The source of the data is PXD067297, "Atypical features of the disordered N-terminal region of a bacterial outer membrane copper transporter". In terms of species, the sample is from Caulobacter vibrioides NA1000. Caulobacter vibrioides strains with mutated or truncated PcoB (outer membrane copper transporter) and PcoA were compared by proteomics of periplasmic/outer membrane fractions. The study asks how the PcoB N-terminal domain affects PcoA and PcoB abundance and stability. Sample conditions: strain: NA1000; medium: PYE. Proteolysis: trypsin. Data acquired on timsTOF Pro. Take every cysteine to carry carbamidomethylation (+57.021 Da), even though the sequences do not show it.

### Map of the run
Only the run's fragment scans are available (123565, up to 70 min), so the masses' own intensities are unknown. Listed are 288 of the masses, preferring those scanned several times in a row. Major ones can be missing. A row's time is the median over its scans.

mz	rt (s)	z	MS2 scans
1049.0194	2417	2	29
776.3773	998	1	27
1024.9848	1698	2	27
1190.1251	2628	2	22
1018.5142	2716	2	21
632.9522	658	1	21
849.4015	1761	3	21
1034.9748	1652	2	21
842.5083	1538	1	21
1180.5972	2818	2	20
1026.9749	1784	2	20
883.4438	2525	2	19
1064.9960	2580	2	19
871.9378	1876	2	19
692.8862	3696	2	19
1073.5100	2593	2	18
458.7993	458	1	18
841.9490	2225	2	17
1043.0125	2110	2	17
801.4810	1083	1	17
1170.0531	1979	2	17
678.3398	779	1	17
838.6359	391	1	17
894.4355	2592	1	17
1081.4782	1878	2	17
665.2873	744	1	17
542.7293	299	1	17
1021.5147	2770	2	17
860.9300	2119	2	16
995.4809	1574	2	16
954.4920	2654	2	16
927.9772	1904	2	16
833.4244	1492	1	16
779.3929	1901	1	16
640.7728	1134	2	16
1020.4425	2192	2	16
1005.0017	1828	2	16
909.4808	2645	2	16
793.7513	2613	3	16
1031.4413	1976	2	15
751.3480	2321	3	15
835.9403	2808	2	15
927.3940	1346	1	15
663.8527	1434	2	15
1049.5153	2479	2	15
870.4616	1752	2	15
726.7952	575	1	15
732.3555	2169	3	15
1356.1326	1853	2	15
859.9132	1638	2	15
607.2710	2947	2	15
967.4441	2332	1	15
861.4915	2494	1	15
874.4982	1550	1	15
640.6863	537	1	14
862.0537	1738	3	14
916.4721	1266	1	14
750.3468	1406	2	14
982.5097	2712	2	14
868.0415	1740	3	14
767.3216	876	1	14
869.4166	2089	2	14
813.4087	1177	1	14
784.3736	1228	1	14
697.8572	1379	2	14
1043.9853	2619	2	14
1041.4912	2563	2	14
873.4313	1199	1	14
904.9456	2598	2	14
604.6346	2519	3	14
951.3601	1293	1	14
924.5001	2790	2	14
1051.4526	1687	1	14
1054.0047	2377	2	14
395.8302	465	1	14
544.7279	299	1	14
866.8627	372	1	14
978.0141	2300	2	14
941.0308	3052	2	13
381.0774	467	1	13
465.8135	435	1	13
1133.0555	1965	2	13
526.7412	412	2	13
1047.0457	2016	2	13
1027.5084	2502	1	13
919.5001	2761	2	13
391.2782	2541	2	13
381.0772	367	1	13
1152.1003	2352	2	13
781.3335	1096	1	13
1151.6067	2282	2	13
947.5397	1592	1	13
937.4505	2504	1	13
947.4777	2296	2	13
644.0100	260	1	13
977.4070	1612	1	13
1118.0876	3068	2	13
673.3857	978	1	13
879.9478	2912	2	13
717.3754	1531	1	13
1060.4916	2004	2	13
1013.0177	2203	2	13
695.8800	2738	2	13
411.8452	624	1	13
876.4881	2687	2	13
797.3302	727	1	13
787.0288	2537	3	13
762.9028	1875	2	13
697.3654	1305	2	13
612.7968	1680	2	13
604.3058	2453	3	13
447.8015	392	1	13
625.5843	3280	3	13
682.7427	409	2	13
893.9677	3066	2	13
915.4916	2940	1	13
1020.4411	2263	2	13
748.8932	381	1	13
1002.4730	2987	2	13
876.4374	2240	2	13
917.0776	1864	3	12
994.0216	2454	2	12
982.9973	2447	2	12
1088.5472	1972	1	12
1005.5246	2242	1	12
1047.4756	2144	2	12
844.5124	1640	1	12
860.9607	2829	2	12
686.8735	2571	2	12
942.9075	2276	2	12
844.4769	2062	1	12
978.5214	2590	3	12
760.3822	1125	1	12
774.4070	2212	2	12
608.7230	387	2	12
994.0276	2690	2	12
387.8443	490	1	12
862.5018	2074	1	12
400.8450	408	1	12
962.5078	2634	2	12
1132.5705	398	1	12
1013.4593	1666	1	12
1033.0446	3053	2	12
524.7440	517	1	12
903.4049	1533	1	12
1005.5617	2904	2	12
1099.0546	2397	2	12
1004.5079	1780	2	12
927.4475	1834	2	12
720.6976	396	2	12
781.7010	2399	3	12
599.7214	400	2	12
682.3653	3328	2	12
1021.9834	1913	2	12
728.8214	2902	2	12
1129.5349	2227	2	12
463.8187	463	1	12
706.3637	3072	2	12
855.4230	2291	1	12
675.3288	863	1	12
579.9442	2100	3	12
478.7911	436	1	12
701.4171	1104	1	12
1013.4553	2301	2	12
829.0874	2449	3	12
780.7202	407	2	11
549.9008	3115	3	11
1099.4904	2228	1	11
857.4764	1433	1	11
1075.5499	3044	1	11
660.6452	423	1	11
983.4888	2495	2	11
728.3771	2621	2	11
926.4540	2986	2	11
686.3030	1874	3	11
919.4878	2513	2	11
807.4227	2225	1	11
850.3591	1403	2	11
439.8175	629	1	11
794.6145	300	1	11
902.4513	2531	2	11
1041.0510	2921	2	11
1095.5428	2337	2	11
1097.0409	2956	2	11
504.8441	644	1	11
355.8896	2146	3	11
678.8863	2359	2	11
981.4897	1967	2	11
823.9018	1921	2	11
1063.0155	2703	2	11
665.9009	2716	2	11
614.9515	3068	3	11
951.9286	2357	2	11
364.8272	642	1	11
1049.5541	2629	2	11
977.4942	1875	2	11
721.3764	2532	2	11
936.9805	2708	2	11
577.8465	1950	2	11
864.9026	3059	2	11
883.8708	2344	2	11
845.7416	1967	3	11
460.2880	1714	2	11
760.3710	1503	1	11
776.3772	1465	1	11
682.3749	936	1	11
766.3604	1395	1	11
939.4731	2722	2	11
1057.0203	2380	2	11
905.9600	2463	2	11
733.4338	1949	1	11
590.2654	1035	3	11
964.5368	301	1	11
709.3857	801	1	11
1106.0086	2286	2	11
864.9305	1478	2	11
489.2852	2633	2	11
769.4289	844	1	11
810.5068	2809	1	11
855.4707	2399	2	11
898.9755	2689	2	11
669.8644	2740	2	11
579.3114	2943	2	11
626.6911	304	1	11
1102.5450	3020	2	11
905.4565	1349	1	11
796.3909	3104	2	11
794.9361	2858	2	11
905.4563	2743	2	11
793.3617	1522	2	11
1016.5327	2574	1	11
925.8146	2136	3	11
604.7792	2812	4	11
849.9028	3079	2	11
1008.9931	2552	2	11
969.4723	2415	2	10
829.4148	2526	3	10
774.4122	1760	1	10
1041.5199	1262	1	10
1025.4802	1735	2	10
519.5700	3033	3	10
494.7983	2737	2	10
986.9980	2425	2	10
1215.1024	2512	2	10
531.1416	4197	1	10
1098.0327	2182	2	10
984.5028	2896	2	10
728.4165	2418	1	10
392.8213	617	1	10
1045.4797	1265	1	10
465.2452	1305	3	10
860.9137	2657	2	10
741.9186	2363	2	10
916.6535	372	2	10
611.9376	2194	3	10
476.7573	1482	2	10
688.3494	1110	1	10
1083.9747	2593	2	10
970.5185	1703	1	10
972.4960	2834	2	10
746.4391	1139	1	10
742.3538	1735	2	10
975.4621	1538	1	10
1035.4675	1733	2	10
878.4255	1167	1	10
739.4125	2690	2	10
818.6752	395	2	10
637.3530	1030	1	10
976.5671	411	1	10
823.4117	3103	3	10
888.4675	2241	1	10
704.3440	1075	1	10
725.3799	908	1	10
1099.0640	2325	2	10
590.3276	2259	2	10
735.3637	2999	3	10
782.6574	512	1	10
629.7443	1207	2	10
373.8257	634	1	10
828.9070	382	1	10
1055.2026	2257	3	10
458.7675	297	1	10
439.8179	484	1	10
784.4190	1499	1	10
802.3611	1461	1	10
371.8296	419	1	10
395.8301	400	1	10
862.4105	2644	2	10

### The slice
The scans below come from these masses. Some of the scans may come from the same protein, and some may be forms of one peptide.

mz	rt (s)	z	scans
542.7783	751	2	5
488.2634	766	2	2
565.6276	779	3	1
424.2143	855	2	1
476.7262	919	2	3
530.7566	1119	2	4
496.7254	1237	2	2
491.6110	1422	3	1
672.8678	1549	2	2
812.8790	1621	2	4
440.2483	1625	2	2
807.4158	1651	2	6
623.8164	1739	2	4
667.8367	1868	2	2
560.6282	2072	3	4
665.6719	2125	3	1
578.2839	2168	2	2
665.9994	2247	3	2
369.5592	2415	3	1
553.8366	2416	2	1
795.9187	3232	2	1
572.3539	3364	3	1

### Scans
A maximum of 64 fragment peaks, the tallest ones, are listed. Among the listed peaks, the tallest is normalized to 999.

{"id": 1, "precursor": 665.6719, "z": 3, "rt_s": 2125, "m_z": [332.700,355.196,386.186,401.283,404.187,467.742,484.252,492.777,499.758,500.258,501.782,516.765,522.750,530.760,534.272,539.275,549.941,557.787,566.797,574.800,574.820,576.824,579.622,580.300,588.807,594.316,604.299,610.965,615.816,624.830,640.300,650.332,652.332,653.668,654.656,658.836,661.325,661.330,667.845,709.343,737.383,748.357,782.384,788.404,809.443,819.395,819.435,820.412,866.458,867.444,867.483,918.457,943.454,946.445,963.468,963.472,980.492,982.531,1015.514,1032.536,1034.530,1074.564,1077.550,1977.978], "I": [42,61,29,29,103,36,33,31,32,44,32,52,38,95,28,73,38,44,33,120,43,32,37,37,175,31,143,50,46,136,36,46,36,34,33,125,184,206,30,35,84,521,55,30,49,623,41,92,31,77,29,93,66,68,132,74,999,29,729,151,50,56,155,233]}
Sequences that fit:
1. FPHLLSNGNPVASGSLDGGR (confidence 90%)
Labelled peaks: 980.492 [b9]; 1015.514 [y11]; 819.395 [y9]; 748.357 [y8]; 661.325 [y7]; 588.807 [b11(2+)]; 1077.550 [b10]; 604.299 [y6]; 963.468 [b9-17]; 658.836 [b13-18(2+)]; 404.187 [y4]; 530.760 [b10-17(2+)]; 918.457 [y10]; 867.444 [y18-17(2+)]; 539.275 [b10(2+)]; 355.196 [int. PVAS]; 615.816 [b12-17(2+)]; 580.300 [b11-17(2+)]; 866.458 [b8]; 667.845 [b13(2+)]

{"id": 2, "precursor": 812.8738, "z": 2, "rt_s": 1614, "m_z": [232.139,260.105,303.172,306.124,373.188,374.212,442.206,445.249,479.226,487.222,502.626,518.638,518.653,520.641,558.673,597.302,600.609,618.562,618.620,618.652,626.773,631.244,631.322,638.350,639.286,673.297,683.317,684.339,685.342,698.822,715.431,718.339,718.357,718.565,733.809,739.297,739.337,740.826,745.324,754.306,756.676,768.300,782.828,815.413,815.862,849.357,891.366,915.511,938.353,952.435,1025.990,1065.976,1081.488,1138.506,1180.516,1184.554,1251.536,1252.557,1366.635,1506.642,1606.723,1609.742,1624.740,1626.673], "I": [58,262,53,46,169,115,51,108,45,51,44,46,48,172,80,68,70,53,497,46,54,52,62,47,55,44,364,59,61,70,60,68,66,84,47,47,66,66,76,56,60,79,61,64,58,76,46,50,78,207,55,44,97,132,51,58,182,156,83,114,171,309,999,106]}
Sequences that fit:
1. MQINGEFSSDAAAAGR (confidence 99%)
Labelled peaks: 683.317 [y14(2+)]; 260.105 [b2]; 952.435 [y10]; 1251.536 [b12]; 373.188 [b3]; 1252.557 [y13]; 1138.506 [y12]; 374.212 [y4]; 445.249 [y5]; 1081.488 [y11]; 718.357 [y8]; 631.322 [y7]; 232.139 [y2]; 626.773 [y13(2+)]; 303.172 [y3]; 487.222 [b4]; 1180.516 [b11]; 673.297 [b6]

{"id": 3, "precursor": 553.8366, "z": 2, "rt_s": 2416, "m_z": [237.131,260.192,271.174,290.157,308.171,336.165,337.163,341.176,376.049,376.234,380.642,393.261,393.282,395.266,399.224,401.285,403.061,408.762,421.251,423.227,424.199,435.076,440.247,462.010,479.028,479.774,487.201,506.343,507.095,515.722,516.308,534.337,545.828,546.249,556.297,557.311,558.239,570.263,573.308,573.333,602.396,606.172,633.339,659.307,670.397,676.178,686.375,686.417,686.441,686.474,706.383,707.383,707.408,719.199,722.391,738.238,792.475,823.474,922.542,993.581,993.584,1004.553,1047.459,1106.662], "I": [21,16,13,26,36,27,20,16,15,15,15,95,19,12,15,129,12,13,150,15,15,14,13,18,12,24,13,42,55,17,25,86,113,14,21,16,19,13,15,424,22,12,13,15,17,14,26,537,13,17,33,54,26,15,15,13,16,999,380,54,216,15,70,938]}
Sequences that fit:
1. IAVHLGDLLR (confidence 99%)
Labelled peaks: 823.474 [y7]; 1106.662 [parent]; 686.417 [y6]; 573.333 [y5]; 922.542 [y8]; 993.584 [y9]; 421.251 [b4]; 401.285 [y3]; 393.261 [a4]; 534.337 [b5]; 506.343 [a5]; 308.171 [int. AVH]; 706.383 [b7]; 516.308 [y4]; 399.224 [int. LGDL]; 271.174 [y2-17]

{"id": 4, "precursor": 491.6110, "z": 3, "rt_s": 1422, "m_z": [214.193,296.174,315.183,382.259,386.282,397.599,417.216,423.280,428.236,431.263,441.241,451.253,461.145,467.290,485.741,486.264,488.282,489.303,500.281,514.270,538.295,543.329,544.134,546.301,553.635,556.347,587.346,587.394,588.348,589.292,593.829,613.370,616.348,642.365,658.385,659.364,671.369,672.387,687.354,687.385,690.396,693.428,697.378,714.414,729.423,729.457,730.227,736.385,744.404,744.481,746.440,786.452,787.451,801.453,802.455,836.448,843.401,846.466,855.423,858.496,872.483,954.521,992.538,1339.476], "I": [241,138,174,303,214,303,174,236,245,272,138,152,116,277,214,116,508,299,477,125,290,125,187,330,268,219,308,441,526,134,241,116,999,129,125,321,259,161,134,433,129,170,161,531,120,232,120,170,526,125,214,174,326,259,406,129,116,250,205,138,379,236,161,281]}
Sequences that fit:
1. KLMTAAAGAAVGGAGVK (confidence 99%)
Labelled peaks: 616.348 [b6]; 588.348 [a6]; 744.404 [b8]; 488.282 [y6]; 500.281 [y13(2+)]; 687.385 [b7]; 587.346 [y7]; 431.263 [y5]; 214.193 [a2]; 417.216 [int. LMTA]; 786.452 [y10]; 658.385 [y8]; 729.423 [y9]

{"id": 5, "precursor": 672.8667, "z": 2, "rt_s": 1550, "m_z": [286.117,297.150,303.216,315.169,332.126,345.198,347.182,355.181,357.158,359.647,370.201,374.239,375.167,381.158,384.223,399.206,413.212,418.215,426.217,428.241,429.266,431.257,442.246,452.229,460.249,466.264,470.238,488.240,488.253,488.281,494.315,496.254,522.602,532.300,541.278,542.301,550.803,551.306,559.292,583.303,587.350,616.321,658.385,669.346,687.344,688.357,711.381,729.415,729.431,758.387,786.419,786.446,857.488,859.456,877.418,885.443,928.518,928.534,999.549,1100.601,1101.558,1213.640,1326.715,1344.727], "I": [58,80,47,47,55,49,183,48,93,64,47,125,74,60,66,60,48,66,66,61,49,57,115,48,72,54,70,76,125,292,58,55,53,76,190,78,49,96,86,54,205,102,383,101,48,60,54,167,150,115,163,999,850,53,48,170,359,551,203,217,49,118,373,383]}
Compared with scan 4, this peptide measures about 128.09 Da lighter. Shared peaks include that scan's y5, y6, y7, y8, y9 and y10. Shifted by that mass: scan 4's b6 to 488.253 (b5 here), b7 to 559.292 (b6 here), b8 to 616.321 (b7 here).
Sequences that fit:
1. LMTAAAGAAVGGAGVK (confidence 99%)
Labelled peaks: 786.446 [y10]; 857.488 [y11]; 658.385 [y8]; 1344.727 [parent]; 928.518 [y12]; 488.281 [y6]; 1100.601 [y14]; 587.350 [y7]; 999.549 [y13]; 541.278 [b6-18]; 729.431 [y9]; 488.253 [b5]; 374.239 [y4]; 1213.640 [y15-18]; 758.387 [b9]; 616.321 [b7]; 669.346 [b8-18]; 559.292 [b6]; 542.301 [y14-17(2+)]; 375.167 [int. MTAA]; 470.238 [b5-18]; 399.206 [b4-18]; 431.257 [y5]; 550.803 [y14(2+)]; 687.344 [b8]

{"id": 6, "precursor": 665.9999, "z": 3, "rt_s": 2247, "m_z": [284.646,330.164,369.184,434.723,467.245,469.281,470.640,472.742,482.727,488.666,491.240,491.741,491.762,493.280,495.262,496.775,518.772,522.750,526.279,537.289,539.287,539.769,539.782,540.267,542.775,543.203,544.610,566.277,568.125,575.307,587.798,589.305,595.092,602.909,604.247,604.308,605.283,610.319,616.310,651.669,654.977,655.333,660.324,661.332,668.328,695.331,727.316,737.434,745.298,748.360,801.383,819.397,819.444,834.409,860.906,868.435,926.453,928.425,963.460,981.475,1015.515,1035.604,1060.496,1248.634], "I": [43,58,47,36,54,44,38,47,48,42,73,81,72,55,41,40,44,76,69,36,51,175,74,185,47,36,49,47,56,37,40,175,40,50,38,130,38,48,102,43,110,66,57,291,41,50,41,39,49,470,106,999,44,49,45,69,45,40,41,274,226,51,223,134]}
Relative to scan 1, this peptide measures about 0.98 Da heavier. Shared peaks include scan 1's y6, y7, y8, y9 and y11. Shifted by that mass, divided by the ion's charge: that scan's b9 to 981.475, b10(2+) to 539.769, b11(2+) to 589.305, b13(2+) to 668.328.
Sequences that fit:
1. FPHLLSN[Deamidated]GNPVASGSLDGGR (confidence 75%)
2. FPHLLSNGN[Deamidated]PVASGSLDGGR (confidence 10%)
Labelled peaks for the leading candidate: 819.397 [y9]; 748.360 [y8]; 661.332 [y7]; 981.475 [b9]; 1015.515 [y11]; 540.267 [b10(2+) 13C]; 539.769 [b10(2+)]; 589.305 [b11(2+)]; 1248.634 [b12]; 604.308 [y6]; 801.383 [y9-18]; 616.310 [b12-17(2+)]; 491.741 [b9(2+) 13C]; 491.240 [b9(2+)]; 660.324 [parent-17(3+)]; 482.727 [b9-17(2+)]; 668.328 [b13(2+)]; 963.460 [b9-18]; 495.262 [b4]

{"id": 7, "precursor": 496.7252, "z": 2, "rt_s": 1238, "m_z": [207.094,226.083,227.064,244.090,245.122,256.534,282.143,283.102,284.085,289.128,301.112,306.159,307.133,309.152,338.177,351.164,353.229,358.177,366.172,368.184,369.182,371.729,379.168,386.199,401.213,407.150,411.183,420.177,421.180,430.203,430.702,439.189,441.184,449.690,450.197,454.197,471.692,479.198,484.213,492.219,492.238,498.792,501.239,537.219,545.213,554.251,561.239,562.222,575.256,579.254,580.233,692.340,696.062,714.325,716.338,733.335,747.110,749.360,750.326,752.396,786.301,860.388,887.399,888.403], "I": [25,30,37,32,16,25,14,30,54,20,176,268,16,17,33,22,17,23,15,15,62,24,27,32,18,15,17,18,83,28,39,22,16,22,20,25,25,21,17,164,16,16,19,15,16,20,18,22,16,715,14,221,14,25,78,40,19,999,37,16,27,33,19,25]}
Sequences that fit:
1. DQGLSADMR (confidence 99%)
Labelled peaks: 749.360 [y7]; 579.254 [y5]; 306.159 [y2]; 692.340 [y6]; 301.112 [b3]; 492.219 [y4]; 421.180 [y3]; 284.085 [b3-17]; 430.702 [y8-17(2+)]; 227.064 [b2-17]; 860.388 [y8-17]; 244.090 [b2]; 283.102 [b3-18]; 226.083 [b2-18]; 430.203 [y8-18(2+)]; 562.222 [y5-17]; 289.128 [y2-17]; 554.251 [b6-18]; 501.239 [b5]; 561.239 [y5-18]; 484.213 [b5-17]; 366.172 [y7-18(2+)]

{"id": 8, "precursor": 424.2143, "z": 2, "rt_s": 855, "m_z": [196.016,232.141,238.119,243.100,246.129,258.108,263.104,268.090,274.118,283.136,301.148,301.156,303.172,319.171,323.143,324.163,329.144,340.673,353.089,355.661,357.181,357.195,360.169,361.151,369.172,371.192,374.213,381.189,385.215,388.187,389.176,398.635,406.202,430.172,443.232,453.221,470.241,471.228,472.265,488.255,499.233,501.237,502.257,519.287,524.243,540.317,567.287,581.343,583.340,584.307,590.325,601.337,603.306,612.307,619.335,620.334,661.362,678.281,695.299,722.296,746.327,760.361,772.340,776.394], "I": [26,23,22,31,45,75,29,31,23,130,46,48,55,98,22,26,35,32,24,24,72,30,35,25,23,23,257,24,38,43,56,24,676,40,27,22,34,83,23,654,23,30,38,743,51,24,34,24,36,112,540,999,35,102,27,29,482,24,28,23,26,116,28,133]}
Sequences that fit:
1. ADAALSSGR (confidence 99%)
Labelled peaks: 519.287 [y5]; 406.202 [y4]; 590.325 [y6]; 661.362 [y7]; 776.394 [y8]; 319.171 [y3]; 258.108 [b3]; 389.176 [y4-17]; 301.148 [a4]; 388.187 [y4-18]; 502.257 [y5-17]; 329.144 [b4]; 232.141 [y2]; 371.192 [int. DAAL]

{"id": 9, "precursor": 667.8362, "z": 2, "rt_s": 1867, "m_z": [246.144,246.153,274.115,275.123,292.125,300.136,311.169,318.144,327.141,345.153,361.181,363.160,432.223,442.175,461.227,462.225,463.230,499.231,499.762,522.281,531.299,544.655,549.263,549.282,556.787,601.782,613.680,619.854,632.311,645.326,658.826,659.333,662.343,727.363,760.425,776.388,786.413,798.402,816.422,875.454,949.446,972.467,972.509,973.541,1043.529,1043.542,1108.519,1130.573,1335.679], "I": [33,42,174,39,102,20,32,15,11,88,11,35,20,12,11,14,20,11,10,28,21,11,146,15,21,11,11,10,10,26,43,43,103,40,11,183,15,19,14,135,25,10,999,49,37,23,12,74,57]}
Sequences that fit:
1. GFSAPVNLSTDAR (confidence 99%)
Labelled peaks: 972.509 [y9]; 776.388 [y7]; 274.115 [b3-18]; 549.263 [y5]; 875.454 [y8]; 662.343 [y6]; 292.125 [b3]; 345.153 [b4-18]; 1130.573 [y11]; 659.333 [parent-17(2+)]; 658.826 [parent-18(2+)]; 246.153 [y2]; 363.160 [b4]; 311.169 [int. PVN]; 522.281 [y10(2+)]; 645.326 [y6-17]; 1043.542 [y10]; 556.787 [y11-18(2+)]; 786.413 [b8]; 462.225 [y4]; 361.181 [y3]

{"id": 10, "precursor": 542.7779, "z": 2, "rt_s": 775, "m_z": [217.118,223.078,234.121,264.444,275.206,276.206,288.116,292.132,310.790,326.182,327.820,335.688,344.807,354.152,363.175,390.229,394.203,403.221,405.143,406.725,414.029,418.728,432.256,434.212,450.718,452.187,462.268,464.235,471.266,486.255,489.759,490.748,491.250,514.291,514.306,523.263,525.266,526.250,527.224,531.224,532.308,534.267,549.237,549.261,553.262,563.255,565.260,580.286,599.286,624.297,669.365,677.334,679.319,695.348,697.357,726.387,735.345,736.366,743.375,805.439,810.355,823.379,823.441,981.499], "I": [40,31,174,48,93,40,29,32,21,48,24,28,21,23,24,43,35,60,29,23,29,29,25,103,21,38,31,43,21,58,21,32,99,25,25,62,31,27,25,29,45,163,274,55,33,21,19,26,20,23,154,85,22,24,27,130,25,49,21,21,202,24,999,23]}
Sequences that fit:
1. NFPGHAADKK (confidence 99%)
Labelled peaks: 823.441 [y8]; 549.237 [int. PGHAAD]; 810.355 [b8]; 234.121 [a2]; 534.267 [parent-17(2+)]; 669.365 [y6]; 726.387 [y7]; 434.212 [int. PGHAA]; 275.206 [y2]; 403.221 [y8-18(2+)]; 326.182 [y6-18(2+)]; 532.308 [y5]; 390.229 [y3]; 514.291 [y5-18]; 363.175 [int. PGHA]; 624.297 [b6]; 805.439 [y8-18]

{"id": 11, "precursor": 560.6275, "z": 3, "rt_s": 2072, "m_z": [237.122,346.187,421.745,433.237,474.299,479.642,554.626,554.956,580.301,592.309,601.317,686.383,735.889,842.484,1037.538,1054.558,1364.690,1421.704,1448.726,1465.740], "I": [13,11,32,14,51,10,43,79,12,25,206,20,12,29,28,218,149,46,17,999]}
Sequences that fit:
1. TITYFPDRPDVLSR (confidence 99%)
Labelled peaks: 1465.740 [y12]; 1054.558 [y9]; 601.317 [y10(2+)]; 1364.690 [y11]; 554.956 [parent-17(3+)]; 474.299 [y4]; 554.626 [parent-18(3+)]; 421.745 [y7(2+)]; 842.484 [y7]; 1037.538 [y9-17]; 592.309 [y10-18(2+)]; 686.383 [y6]; 1448.726 [y12-17]

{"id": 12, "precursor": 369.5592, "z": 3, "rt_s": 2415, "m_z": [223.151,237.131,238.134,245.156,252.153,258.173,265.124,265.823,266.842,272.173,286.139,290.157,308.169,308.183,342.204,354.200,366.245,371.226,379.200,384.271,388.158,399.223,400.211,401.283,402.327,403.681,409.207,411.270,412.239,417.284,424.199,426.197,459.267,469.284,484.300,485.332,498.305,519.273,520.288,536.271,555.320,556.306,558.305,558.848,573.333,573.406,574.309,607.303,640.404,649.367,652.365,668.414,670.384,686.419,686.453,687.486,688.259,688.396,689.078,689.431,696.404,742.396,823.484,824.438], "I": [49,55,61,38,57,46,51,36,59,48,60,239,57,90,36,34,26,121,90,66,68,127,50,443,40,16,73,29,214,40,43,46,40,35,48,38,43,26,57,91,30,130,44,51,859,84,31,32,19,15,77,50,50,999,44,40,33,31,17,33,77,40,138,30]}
The same neutral mass as scan 3, at another charge and at about the same time. Shared peaks include that scan's y3, y5, y6 and y7.
Sequences that fit:
1. IAVHLGDLLR (confidence 90%)
Labelled peaks: 686.419 [y6]; 573.333 [y5]; 401.283 [y3]; 412.239 [y7(2+)]; 823.484 [y7]; 556.306 [y5-17]; 399.223 [int. LGDL]; 286.139 [int. LGD]; 308.169 [int. AVH]; 668.414 [y6-18]; 498.305 [y4-18]; 342.204 [int. DLL]; 555.320 [y5-18]

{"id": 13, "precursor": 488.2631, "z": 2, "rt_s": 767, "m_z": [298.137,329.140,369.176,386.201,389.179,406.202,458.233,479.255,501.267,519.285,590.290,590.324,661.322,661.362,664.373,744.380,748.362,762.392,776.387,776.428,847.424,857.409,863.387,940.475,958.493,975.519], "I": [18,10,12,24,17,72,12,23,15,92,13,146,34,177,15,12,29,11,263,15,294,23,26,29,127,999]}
Compared with scan 8, the neutral mass is about 128.10 Da heavier. The peaks in common include that scan's y4, y5, y6, y7 and y8. Shifted by that mass: that scan's b3 to 386.201 (b4 here).
Sequences that fit:
1. KADAALSSGR (confidence 99%)
Labelled peaks: 975.519 [parent]; 847.424 [y9]; 776.387 [y8]; 661.362 [y7]; 590.324 [y6]; 519.285 [y5]; 406.202 [y4]; 386.201 [b4]; 479.255 [parent-18(2+)]; 298.137 [b3-17]; 389.179 [y4-17]; 369.176 [b4-17]; 744.380 [b8]

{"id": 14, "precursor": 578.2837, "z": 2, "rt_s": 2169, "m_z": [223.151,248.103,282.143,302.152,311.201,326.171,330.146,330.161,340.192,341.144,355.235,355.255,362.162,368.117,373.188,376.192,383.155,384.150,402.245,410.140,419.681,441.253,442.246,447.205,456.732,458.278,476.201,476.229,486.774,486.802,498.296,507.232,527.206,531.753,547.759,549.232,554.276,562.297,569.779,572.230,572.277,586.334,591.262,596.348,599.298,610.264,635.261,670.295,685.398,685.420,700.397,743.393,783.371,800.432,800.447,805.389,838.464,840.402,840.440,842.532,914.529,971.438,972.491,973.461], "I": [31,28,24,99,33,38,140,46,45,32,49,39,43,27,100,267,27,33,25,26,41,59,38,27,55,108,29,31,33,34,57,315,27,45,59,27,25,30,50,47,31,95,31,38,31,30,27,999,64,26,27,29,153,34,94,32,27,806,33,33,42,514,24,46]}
Sequences that fit:
1. ALMGLYMSGGR (confidence 99%)
Labelled peaks: 670.295 [y6]; 840.402 [y8]; 971.438 [y9]; 507.232 [y5]; 376.192 [y4]; 783.371 [y7]; 373.188 [b4]; 302.152 [int. LMG]

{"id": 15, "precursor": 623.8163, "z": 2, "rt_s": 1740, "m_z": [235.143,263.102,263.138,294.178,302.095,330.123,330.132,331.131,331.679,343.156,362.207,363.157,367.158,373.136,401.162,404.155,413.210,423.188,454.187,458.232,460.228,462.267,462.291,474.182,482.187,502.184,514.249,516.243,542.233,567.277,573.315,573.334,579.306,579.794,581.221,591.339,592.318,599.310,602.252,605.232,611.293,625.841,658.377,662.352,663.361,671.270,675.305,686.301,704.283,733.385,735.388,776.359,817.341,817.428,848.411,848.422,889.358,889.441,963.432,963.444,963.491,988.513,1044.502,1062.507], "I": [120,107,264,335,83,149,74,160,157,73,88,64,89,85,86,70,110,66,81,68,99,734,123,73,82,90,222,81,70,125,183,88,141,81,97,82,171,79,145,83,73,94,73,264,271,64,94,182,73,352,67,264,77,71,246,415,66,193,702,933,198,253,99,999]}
Sequences that fit:
1. ALVDDAAEPAFK (confidence 99%)
Labelled peaks: 1062.507 [y10]; 963.444 [y9]; 462.267 [y4]; 733.385 [y7]; 294.178 [y2]; 662.352 [y6]; 848.411 [y8]; 514.249 [b5]; 331.679 [y6(2+)]; 567.277 [b6-18]; 1044.502 [y10-18]; 401.162 [int. VDDA]; 373.136 [int. DDAA]; 302.095 [int. DDA]; 579.794 [y11-17(2+)]

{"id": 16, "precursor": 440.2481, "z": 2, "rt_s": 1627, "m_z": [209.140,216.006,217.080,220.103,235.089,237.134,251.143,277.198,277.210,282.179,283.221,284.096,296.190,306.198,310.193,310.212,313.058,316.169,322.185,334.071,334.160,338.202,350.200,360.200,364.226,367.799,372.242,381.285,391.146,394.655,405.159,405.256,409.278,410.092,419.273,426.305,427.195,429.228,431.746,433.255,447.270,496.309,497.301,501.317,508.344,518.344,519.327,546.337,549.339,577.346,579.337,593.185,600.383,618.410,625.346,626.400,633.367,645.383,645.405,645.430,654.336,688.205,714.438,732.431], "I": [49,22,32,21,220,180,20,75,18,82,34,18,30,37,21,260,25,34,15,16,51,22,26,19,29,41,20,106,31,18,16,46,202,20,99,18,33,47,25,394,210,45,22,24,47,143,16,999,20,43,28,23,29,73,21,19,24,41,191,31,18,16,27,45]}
Sequences that fit:
1. HVPVLVSE (confidence 95%)
Labelled peaks: 546.337 [b5]; 433.255 [b4]; 310.212 [int. PVL]; 235.089 [y2]; 409.278 [int. VPVL]; 645.405 [b6]; 237.134 [b2]; 518.344 [a5]; 334.160 [y3]; 209.140 [a2]; 429.228 [y4-18]; 496.309 [int. PVLVS]; 732.431 [b7]; 217.080 [y2-18]

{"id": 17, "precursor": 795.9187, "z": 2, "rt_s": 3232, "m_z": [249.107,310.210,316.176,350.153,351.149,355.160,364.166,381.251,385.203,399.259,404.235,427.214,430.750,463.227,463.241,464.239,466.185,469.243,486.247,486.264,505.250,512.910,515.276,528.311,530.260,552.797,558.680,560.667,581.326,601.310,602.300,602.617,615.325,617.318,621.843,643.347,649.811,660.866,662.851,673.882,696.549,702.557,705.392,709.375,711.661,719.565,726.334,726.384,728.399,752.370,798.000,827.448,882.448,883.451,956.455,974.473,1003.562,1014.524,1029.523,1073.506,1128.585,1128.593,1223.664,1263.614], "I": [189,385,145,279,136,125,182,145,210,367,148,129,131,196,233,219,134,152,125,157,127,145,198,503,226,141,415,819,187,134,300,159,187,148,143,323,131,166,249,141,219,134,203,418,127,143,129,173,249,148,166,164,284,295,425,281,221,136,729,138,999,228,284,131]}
Sequences that fit:
1. LTIAEAPDAFVLTTE (confidence 99%)
Labelled peaks: 1029.523 [b10]; 528.311 [b5]; 709.375 [y6]; 310.210 [b3-18]; 399.259 [b4]; 643.347 [int. PDAFVL]; 883.451 [b9 13C]; 882.448 [b9]; 1223.664 [b12-18]; 974.473 [y9-18]; 350.153 [y3]; 463.241 [y4]; 1128.593 [b11]; 530.260 [int. PDAFV]; 249.107 [y2]; 581.326 [b6-18]; 381.251 [b4-18]; 1263.614 [y12]; 355.160 [int. APDA]

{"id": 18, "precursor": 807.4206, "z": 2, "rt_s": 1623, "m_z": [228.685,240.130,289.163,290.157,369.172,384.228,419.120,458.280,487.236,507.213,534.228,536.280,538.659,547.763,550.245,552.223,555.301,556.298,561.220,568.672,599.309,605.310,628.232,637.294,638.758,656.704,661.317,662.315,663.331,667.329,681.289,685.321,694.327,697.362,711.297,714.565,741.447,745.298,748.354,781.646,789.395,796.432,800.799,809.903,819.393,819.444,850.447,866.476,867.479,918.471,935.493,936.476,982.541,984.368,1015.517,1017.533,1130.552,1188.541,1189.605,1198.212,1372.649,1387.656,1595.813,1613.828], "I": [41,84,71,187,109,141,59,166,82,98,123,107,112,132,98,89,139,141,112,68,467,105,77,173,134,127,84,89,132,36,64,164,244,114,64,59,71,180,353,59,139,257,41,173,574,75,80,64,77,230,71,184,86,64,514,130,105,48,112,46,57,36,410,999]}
Compared with scan 1, this peptide measures about 381.17 Da lighter. The peaks in common include that scan's y7, y8, y9, y10 and y11.
Sequences that fit:
1. LLSNGNPVASGSLDGGR (confidence 90%)
Labelled peaks: 1613.828 [parent]; 819.393 [y9]; 1015.517 [y11]; 599.309 [b6]; 748.354 [y8]; 694.327 [y15(2+)]; 918.471 [y10]; 936.476 [b10-17]; 685.321 [y15-18(2+)]; 661.317 [y7]; 289.163 [y3]; 935.493 [b10-18]; 866.476 [b9]; 1387.656 [y15]

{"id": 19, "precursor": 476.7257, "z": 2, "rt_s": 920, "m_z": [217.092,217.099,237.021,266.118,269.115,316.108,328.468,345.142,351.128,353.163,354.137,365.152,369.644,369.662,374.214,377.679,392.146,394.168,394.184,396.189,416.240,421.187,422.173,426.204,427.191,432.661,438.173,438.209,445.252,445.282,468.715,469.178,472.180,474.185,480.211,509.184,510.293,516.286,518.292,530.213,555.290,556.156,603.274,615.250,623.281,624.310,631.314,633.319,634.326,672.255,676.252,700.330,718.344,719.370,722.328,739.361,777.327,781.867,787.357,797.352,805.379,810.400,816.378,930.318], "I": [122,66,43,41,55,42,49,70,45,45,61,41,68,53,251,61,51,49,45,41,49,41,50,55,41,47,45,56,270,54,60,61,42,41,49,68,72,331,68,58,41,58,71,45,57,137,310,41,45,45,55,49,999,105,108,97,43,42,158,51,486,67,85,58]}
Against scan 2, the neutral mass is about 672.30 Da lighter. Shared peaks include that scan's y4, y5, y7 and y8.
Sequences that fit:
1. FSSDAAAAGR (confidence 99%)
Labelled peaks: 718.344 [y8]; 805.379 [y9]; 516.286 [y6]; 631.314 [y7]; 445.252 [y5]; 374.214 [y4]; 345.142 [int. SDAA]; 217.099 [b2-18]; 700.330 [y8-18]; 394.184 [y9-18(2+)]

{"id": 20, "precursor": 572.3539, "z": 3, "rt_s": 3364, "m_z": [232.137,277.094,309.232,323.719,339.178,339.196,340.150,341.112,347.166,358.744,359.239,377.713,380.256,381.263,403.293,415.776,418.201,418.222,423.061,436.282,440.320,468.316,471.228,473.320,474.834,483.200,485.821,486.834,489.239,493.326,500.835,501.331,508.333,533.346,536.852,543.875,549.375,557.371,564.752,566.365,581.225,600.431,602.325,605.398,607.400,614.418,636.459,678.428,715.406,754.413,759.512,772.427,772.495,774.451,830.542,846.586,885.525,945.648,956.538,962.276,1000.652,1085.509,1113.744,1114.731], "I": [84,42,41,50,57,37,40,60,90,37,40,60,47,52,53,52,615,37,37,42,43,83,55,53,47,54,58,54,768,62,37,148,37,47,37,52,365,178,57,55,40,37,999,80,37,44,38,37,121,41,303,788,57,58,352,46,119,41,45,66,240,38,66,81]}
Sequences that fit:
1. KPLPIPIAIGLLAADGR (confidence 99%)
Labelled peaks: 602.325 [y6]; 772.427 [y8]; 489.239 [y5]; 418.201 [y4]; 549.375 [b5]; 830.542 [b8]; 759.512 [b7]; 1000.652 [b10]; 557.371 [b11(2+)]; 715.406 [y7]; 885.525 [y9]; 347.166 [y3]; 232.137 [y2]; 605.398 [b12-17(2+)]; 1113.744 [b11]; 377.713 [y8-18(2+)]; 471.228 [y5-18]; 566.365 [parent-18(3+)]; 415.776 [b8(2+)]; 323.719 [b6(2+)]; 380.256 [b7(2+)]; 956.538 [y10]; 754.413 [y8-18]; 500.835 [b10(2+)]

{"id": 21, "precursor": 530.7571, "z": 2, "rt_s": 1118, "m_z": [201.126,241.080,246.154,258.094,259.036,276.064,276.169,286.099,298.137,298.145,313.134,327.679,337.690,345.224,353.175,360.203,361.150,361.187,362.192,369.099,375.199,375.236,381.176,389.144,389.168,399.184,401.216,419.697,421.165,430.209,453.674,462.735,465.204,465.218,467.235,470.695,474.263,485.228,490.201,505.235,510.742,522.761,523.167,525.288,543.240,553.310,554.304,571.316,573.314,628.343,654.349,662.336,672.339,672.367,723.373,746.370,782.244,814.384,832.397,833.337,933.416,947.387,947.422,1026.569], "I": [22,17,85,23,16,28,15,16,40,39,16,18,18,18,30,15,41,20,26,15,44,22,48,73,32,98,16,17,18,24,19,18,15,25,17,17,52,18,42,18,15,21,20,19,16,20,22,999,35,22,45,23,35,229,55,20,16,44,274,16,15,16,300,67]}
Sequences that fit:
1. IDCTPVEAR (confidence 99%)
Labelled peaks: 571.316 [y5]; 947.422 [y8]; 832.397 [y7]; 672.367 [y6]; 246.154 [y2]; 389.144 [b3]; 474.263 [y4]; 654.349 [y6-18]; 375.199 [y3]; 814.384 [y7-18]; 490.201 [b4]; 361.150 [a3]; 276.064 [int. DC]; 201.126 [a2]; 554.304 [y5-17]; 553.310 [y5-18]; 327.679 [y6-18(2+)]; 465.204 [y8-18(2+)]

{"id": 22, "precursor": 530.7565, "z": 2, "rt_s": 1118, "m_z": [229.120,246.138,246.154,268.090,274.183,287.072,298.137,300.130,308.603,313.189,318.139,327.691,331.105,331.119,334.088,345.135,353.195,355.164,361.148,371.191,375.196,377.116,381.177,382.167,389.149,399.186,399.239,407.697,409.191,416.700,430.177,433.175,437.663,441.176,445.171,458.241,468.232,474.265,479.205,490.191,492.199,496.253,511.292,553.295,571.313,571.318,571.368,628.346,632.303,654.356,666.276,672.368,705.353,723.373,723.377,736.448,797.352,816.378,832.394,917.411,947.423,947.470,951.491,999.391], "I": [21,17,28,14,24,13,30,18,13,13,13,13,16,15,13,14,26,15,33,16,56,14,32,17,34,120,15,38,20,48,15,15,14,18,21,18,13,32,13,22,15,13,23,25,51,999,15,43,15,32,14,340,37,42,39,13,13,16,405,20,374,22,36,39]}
Same precursor as scan 21 and at about the same time. Shared peaks include that scan's b4, y2, y3, y4, y5, y6, y7 and y8.
Sequences that fit:
1. IDCTPVEAR (confidence 99%)
Labelled peaks: 571.318 [y5]; 832.394 [y7]; 947.423 [y8]; 672.368 [y6]; 375.196 [y3]; 416.700 [y7(2+)]; 407.697 [y7-18(2+)]; 389.149 [b3]; 361.148 [a3]; 474.265 [y4]; 654.356 [y6-18]; 246.154 [y2]; 490.191 [b4]; 229.120 [b2]; 797.352 [b7-18]

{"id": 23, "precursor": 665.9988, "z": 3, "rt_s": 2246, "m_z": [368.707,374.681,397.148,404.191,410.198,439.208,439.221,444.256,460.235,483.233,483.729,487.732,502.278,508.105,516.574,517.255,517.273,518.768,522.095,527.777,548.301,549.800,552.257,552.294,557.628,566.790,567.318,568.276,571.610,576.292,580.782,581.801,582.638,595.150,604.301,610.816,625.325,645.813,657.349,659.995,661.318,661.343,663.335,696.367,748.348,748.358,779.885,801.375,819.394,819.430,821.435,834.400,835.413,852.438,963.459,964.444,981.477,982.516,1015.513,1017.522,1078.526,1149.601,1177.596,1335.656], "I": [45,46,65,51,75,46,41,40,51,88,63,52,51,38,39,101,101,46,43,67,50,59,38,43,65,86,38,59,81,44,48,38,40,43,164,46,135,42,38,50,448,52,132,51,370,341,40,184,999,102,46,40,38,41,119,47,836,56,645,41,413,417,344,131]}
Compared with scan 1, this peptide measures about 0.98 Da heavier. The peaks in common include scan 1's y4, y6, y7, y8, y9 and y11. Moved by the same mass: scan 1's b9 to 981.477, b10 to 1078.526.
Sequences that fit:
1. FPHLLSN[Deamidated]GNPVASGSLDGGR (confidence 60%)
2. FPHLLSNGN[Deamidated]PVASGSLDGGR (confidence 15%)
Labelled peaks for the leading candidate: 819.394 [y9]; 981.477 [b9]; 1015.513 [y11]; 661.318 [y7]; 1149.601 [a11]; 1078.526 [b10]; 1177.596 [b11]; 748.358 [y8]; 801.375 [y9-18]; 604.301 [y6]; 1335.656 [b13]; 963.459 [b9-18]; 517.273 [y5]; 410.198 [y9(2+)]; 404.191 [y4]; 659.995 [parent-18(3+)]; 580.782 [b11-17(2+)]; 964.444 [b9-17]; 374.681 [y8(2+)]

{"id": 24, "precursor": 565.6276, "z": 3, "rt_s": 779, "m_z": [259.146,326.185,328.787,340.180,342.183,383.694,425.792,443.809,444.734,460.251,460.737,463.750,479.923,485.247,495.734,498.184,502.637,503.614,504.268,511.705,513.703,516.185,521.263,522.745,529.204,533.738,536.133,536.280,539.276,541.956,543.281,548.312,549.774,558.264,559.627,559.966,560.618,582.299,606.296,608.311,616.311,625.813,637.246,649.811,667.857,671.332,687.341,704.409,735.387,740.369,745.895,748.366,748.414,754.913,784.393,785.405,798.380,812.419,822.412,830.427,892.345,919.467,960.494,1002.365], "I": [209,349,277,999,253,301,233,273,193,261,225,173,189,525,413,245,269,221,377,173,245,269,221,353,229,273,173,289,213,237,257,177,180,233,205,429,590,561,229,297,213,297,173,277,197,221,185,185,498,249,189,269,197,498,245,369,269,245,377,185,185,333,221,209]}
Sequences that fit:
1. ADAARPPPPSHNSHLK (confidence 99%)
Labelled peaks: 340.180 [b7(2+)]; 582.299 [b6]; 485.247 [b5]; 735.387 [y6]; 754.913 [y14(2+)]; 822.412 [y7]; 919.467 [y8]; 649.811 [b13(2+)]; 812.419 [y15(2+)]; 606.296 [b12(2+)]; 960.494 [b10]; 559.627 [parent-18(3+)]; 745.895 [y14-18(2+)]

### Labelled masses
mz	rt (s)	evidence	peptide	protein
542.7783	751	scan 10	NFPGHAADKK	rpsS
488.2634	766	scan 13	KADAALSSGR	rpsS
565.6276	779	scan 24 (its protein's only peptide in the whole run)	ADAARPPPPSHNSHLK	stpX (rests on one peptide)
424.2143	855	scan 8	ADAALSSGR	rpsS
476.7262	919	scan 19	FSSDAAAAGR	pepN
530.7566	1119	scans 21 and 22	IDCTPVEAR	Uncharacterized protein (A0A0H3CDE0)
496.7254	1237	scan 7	DQGLSADMR	pepN
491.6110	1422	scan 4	KLMTAAAGAAVGGAGVK	Uncharacterized protein (A0A0H3CDE0)
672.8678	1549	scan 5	LMTAAAGAAVGGAGVK	Uncharacterized protein (A0A0H3CDE0)
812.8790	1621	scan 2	MQINGEFSSDAAAAGR	pepN
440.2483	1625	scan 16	HVPVLVSE	rpsS
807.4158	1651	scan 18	LLSNGNPVASGSLDGGR	pepN
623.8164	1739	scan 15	ALVDDAAEPAFK	pepN
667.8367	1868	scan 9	GFSAPVNLSTDAR	pepN
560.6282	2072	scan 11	TITYFPDRPDVLSR	pepN
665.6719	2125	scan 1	FPHLLSNGNPVASGSLDGGR	pepN
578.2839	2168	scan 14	ALMGLYMSGGR	pepN
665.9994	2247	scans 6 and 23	FPHLLSN[Deamidated]GNPVASGSLDGGR (site uncertain)	pepN
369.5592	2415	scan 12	IAVHLGDLLR	pepN
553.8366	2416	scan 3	IAVHLGDLLR	pepN
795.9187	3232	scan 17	LTIAEAPDAFVLTTE	pepN
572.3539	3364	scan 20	KPLPIPIAIGLLAADGR	pepN

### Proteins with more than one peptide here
- Scans 1, 2, 3, 6, 7, 9, 11, 12, 14, 15, 17, 18, 19 and 20: 12 peptides of Aminopeptidase N (pepN, P37893). These scans cover residues 84-98, 108-118, 130-143, 154-173, 329-337, 481-497, 530-542, 594-605, 640-649 and 655-670 of its 863 residues. Scan 23 may belong here too.
- Scans 4, 5, 21 and 22: 3 peptides of Uncharacterized protein (CCNA_03873, A0A0H3CDE0). These scans cover residues 7-15 and 67-83 of its 85 residues.
- Scans 8, 10, 13 and 16: 4 peptides of Small ribosomal subunit protein uS19 (rpsS, B8H4D8). These scans cover residues 18-27, 57-64 and 79-88 of its 92 residues.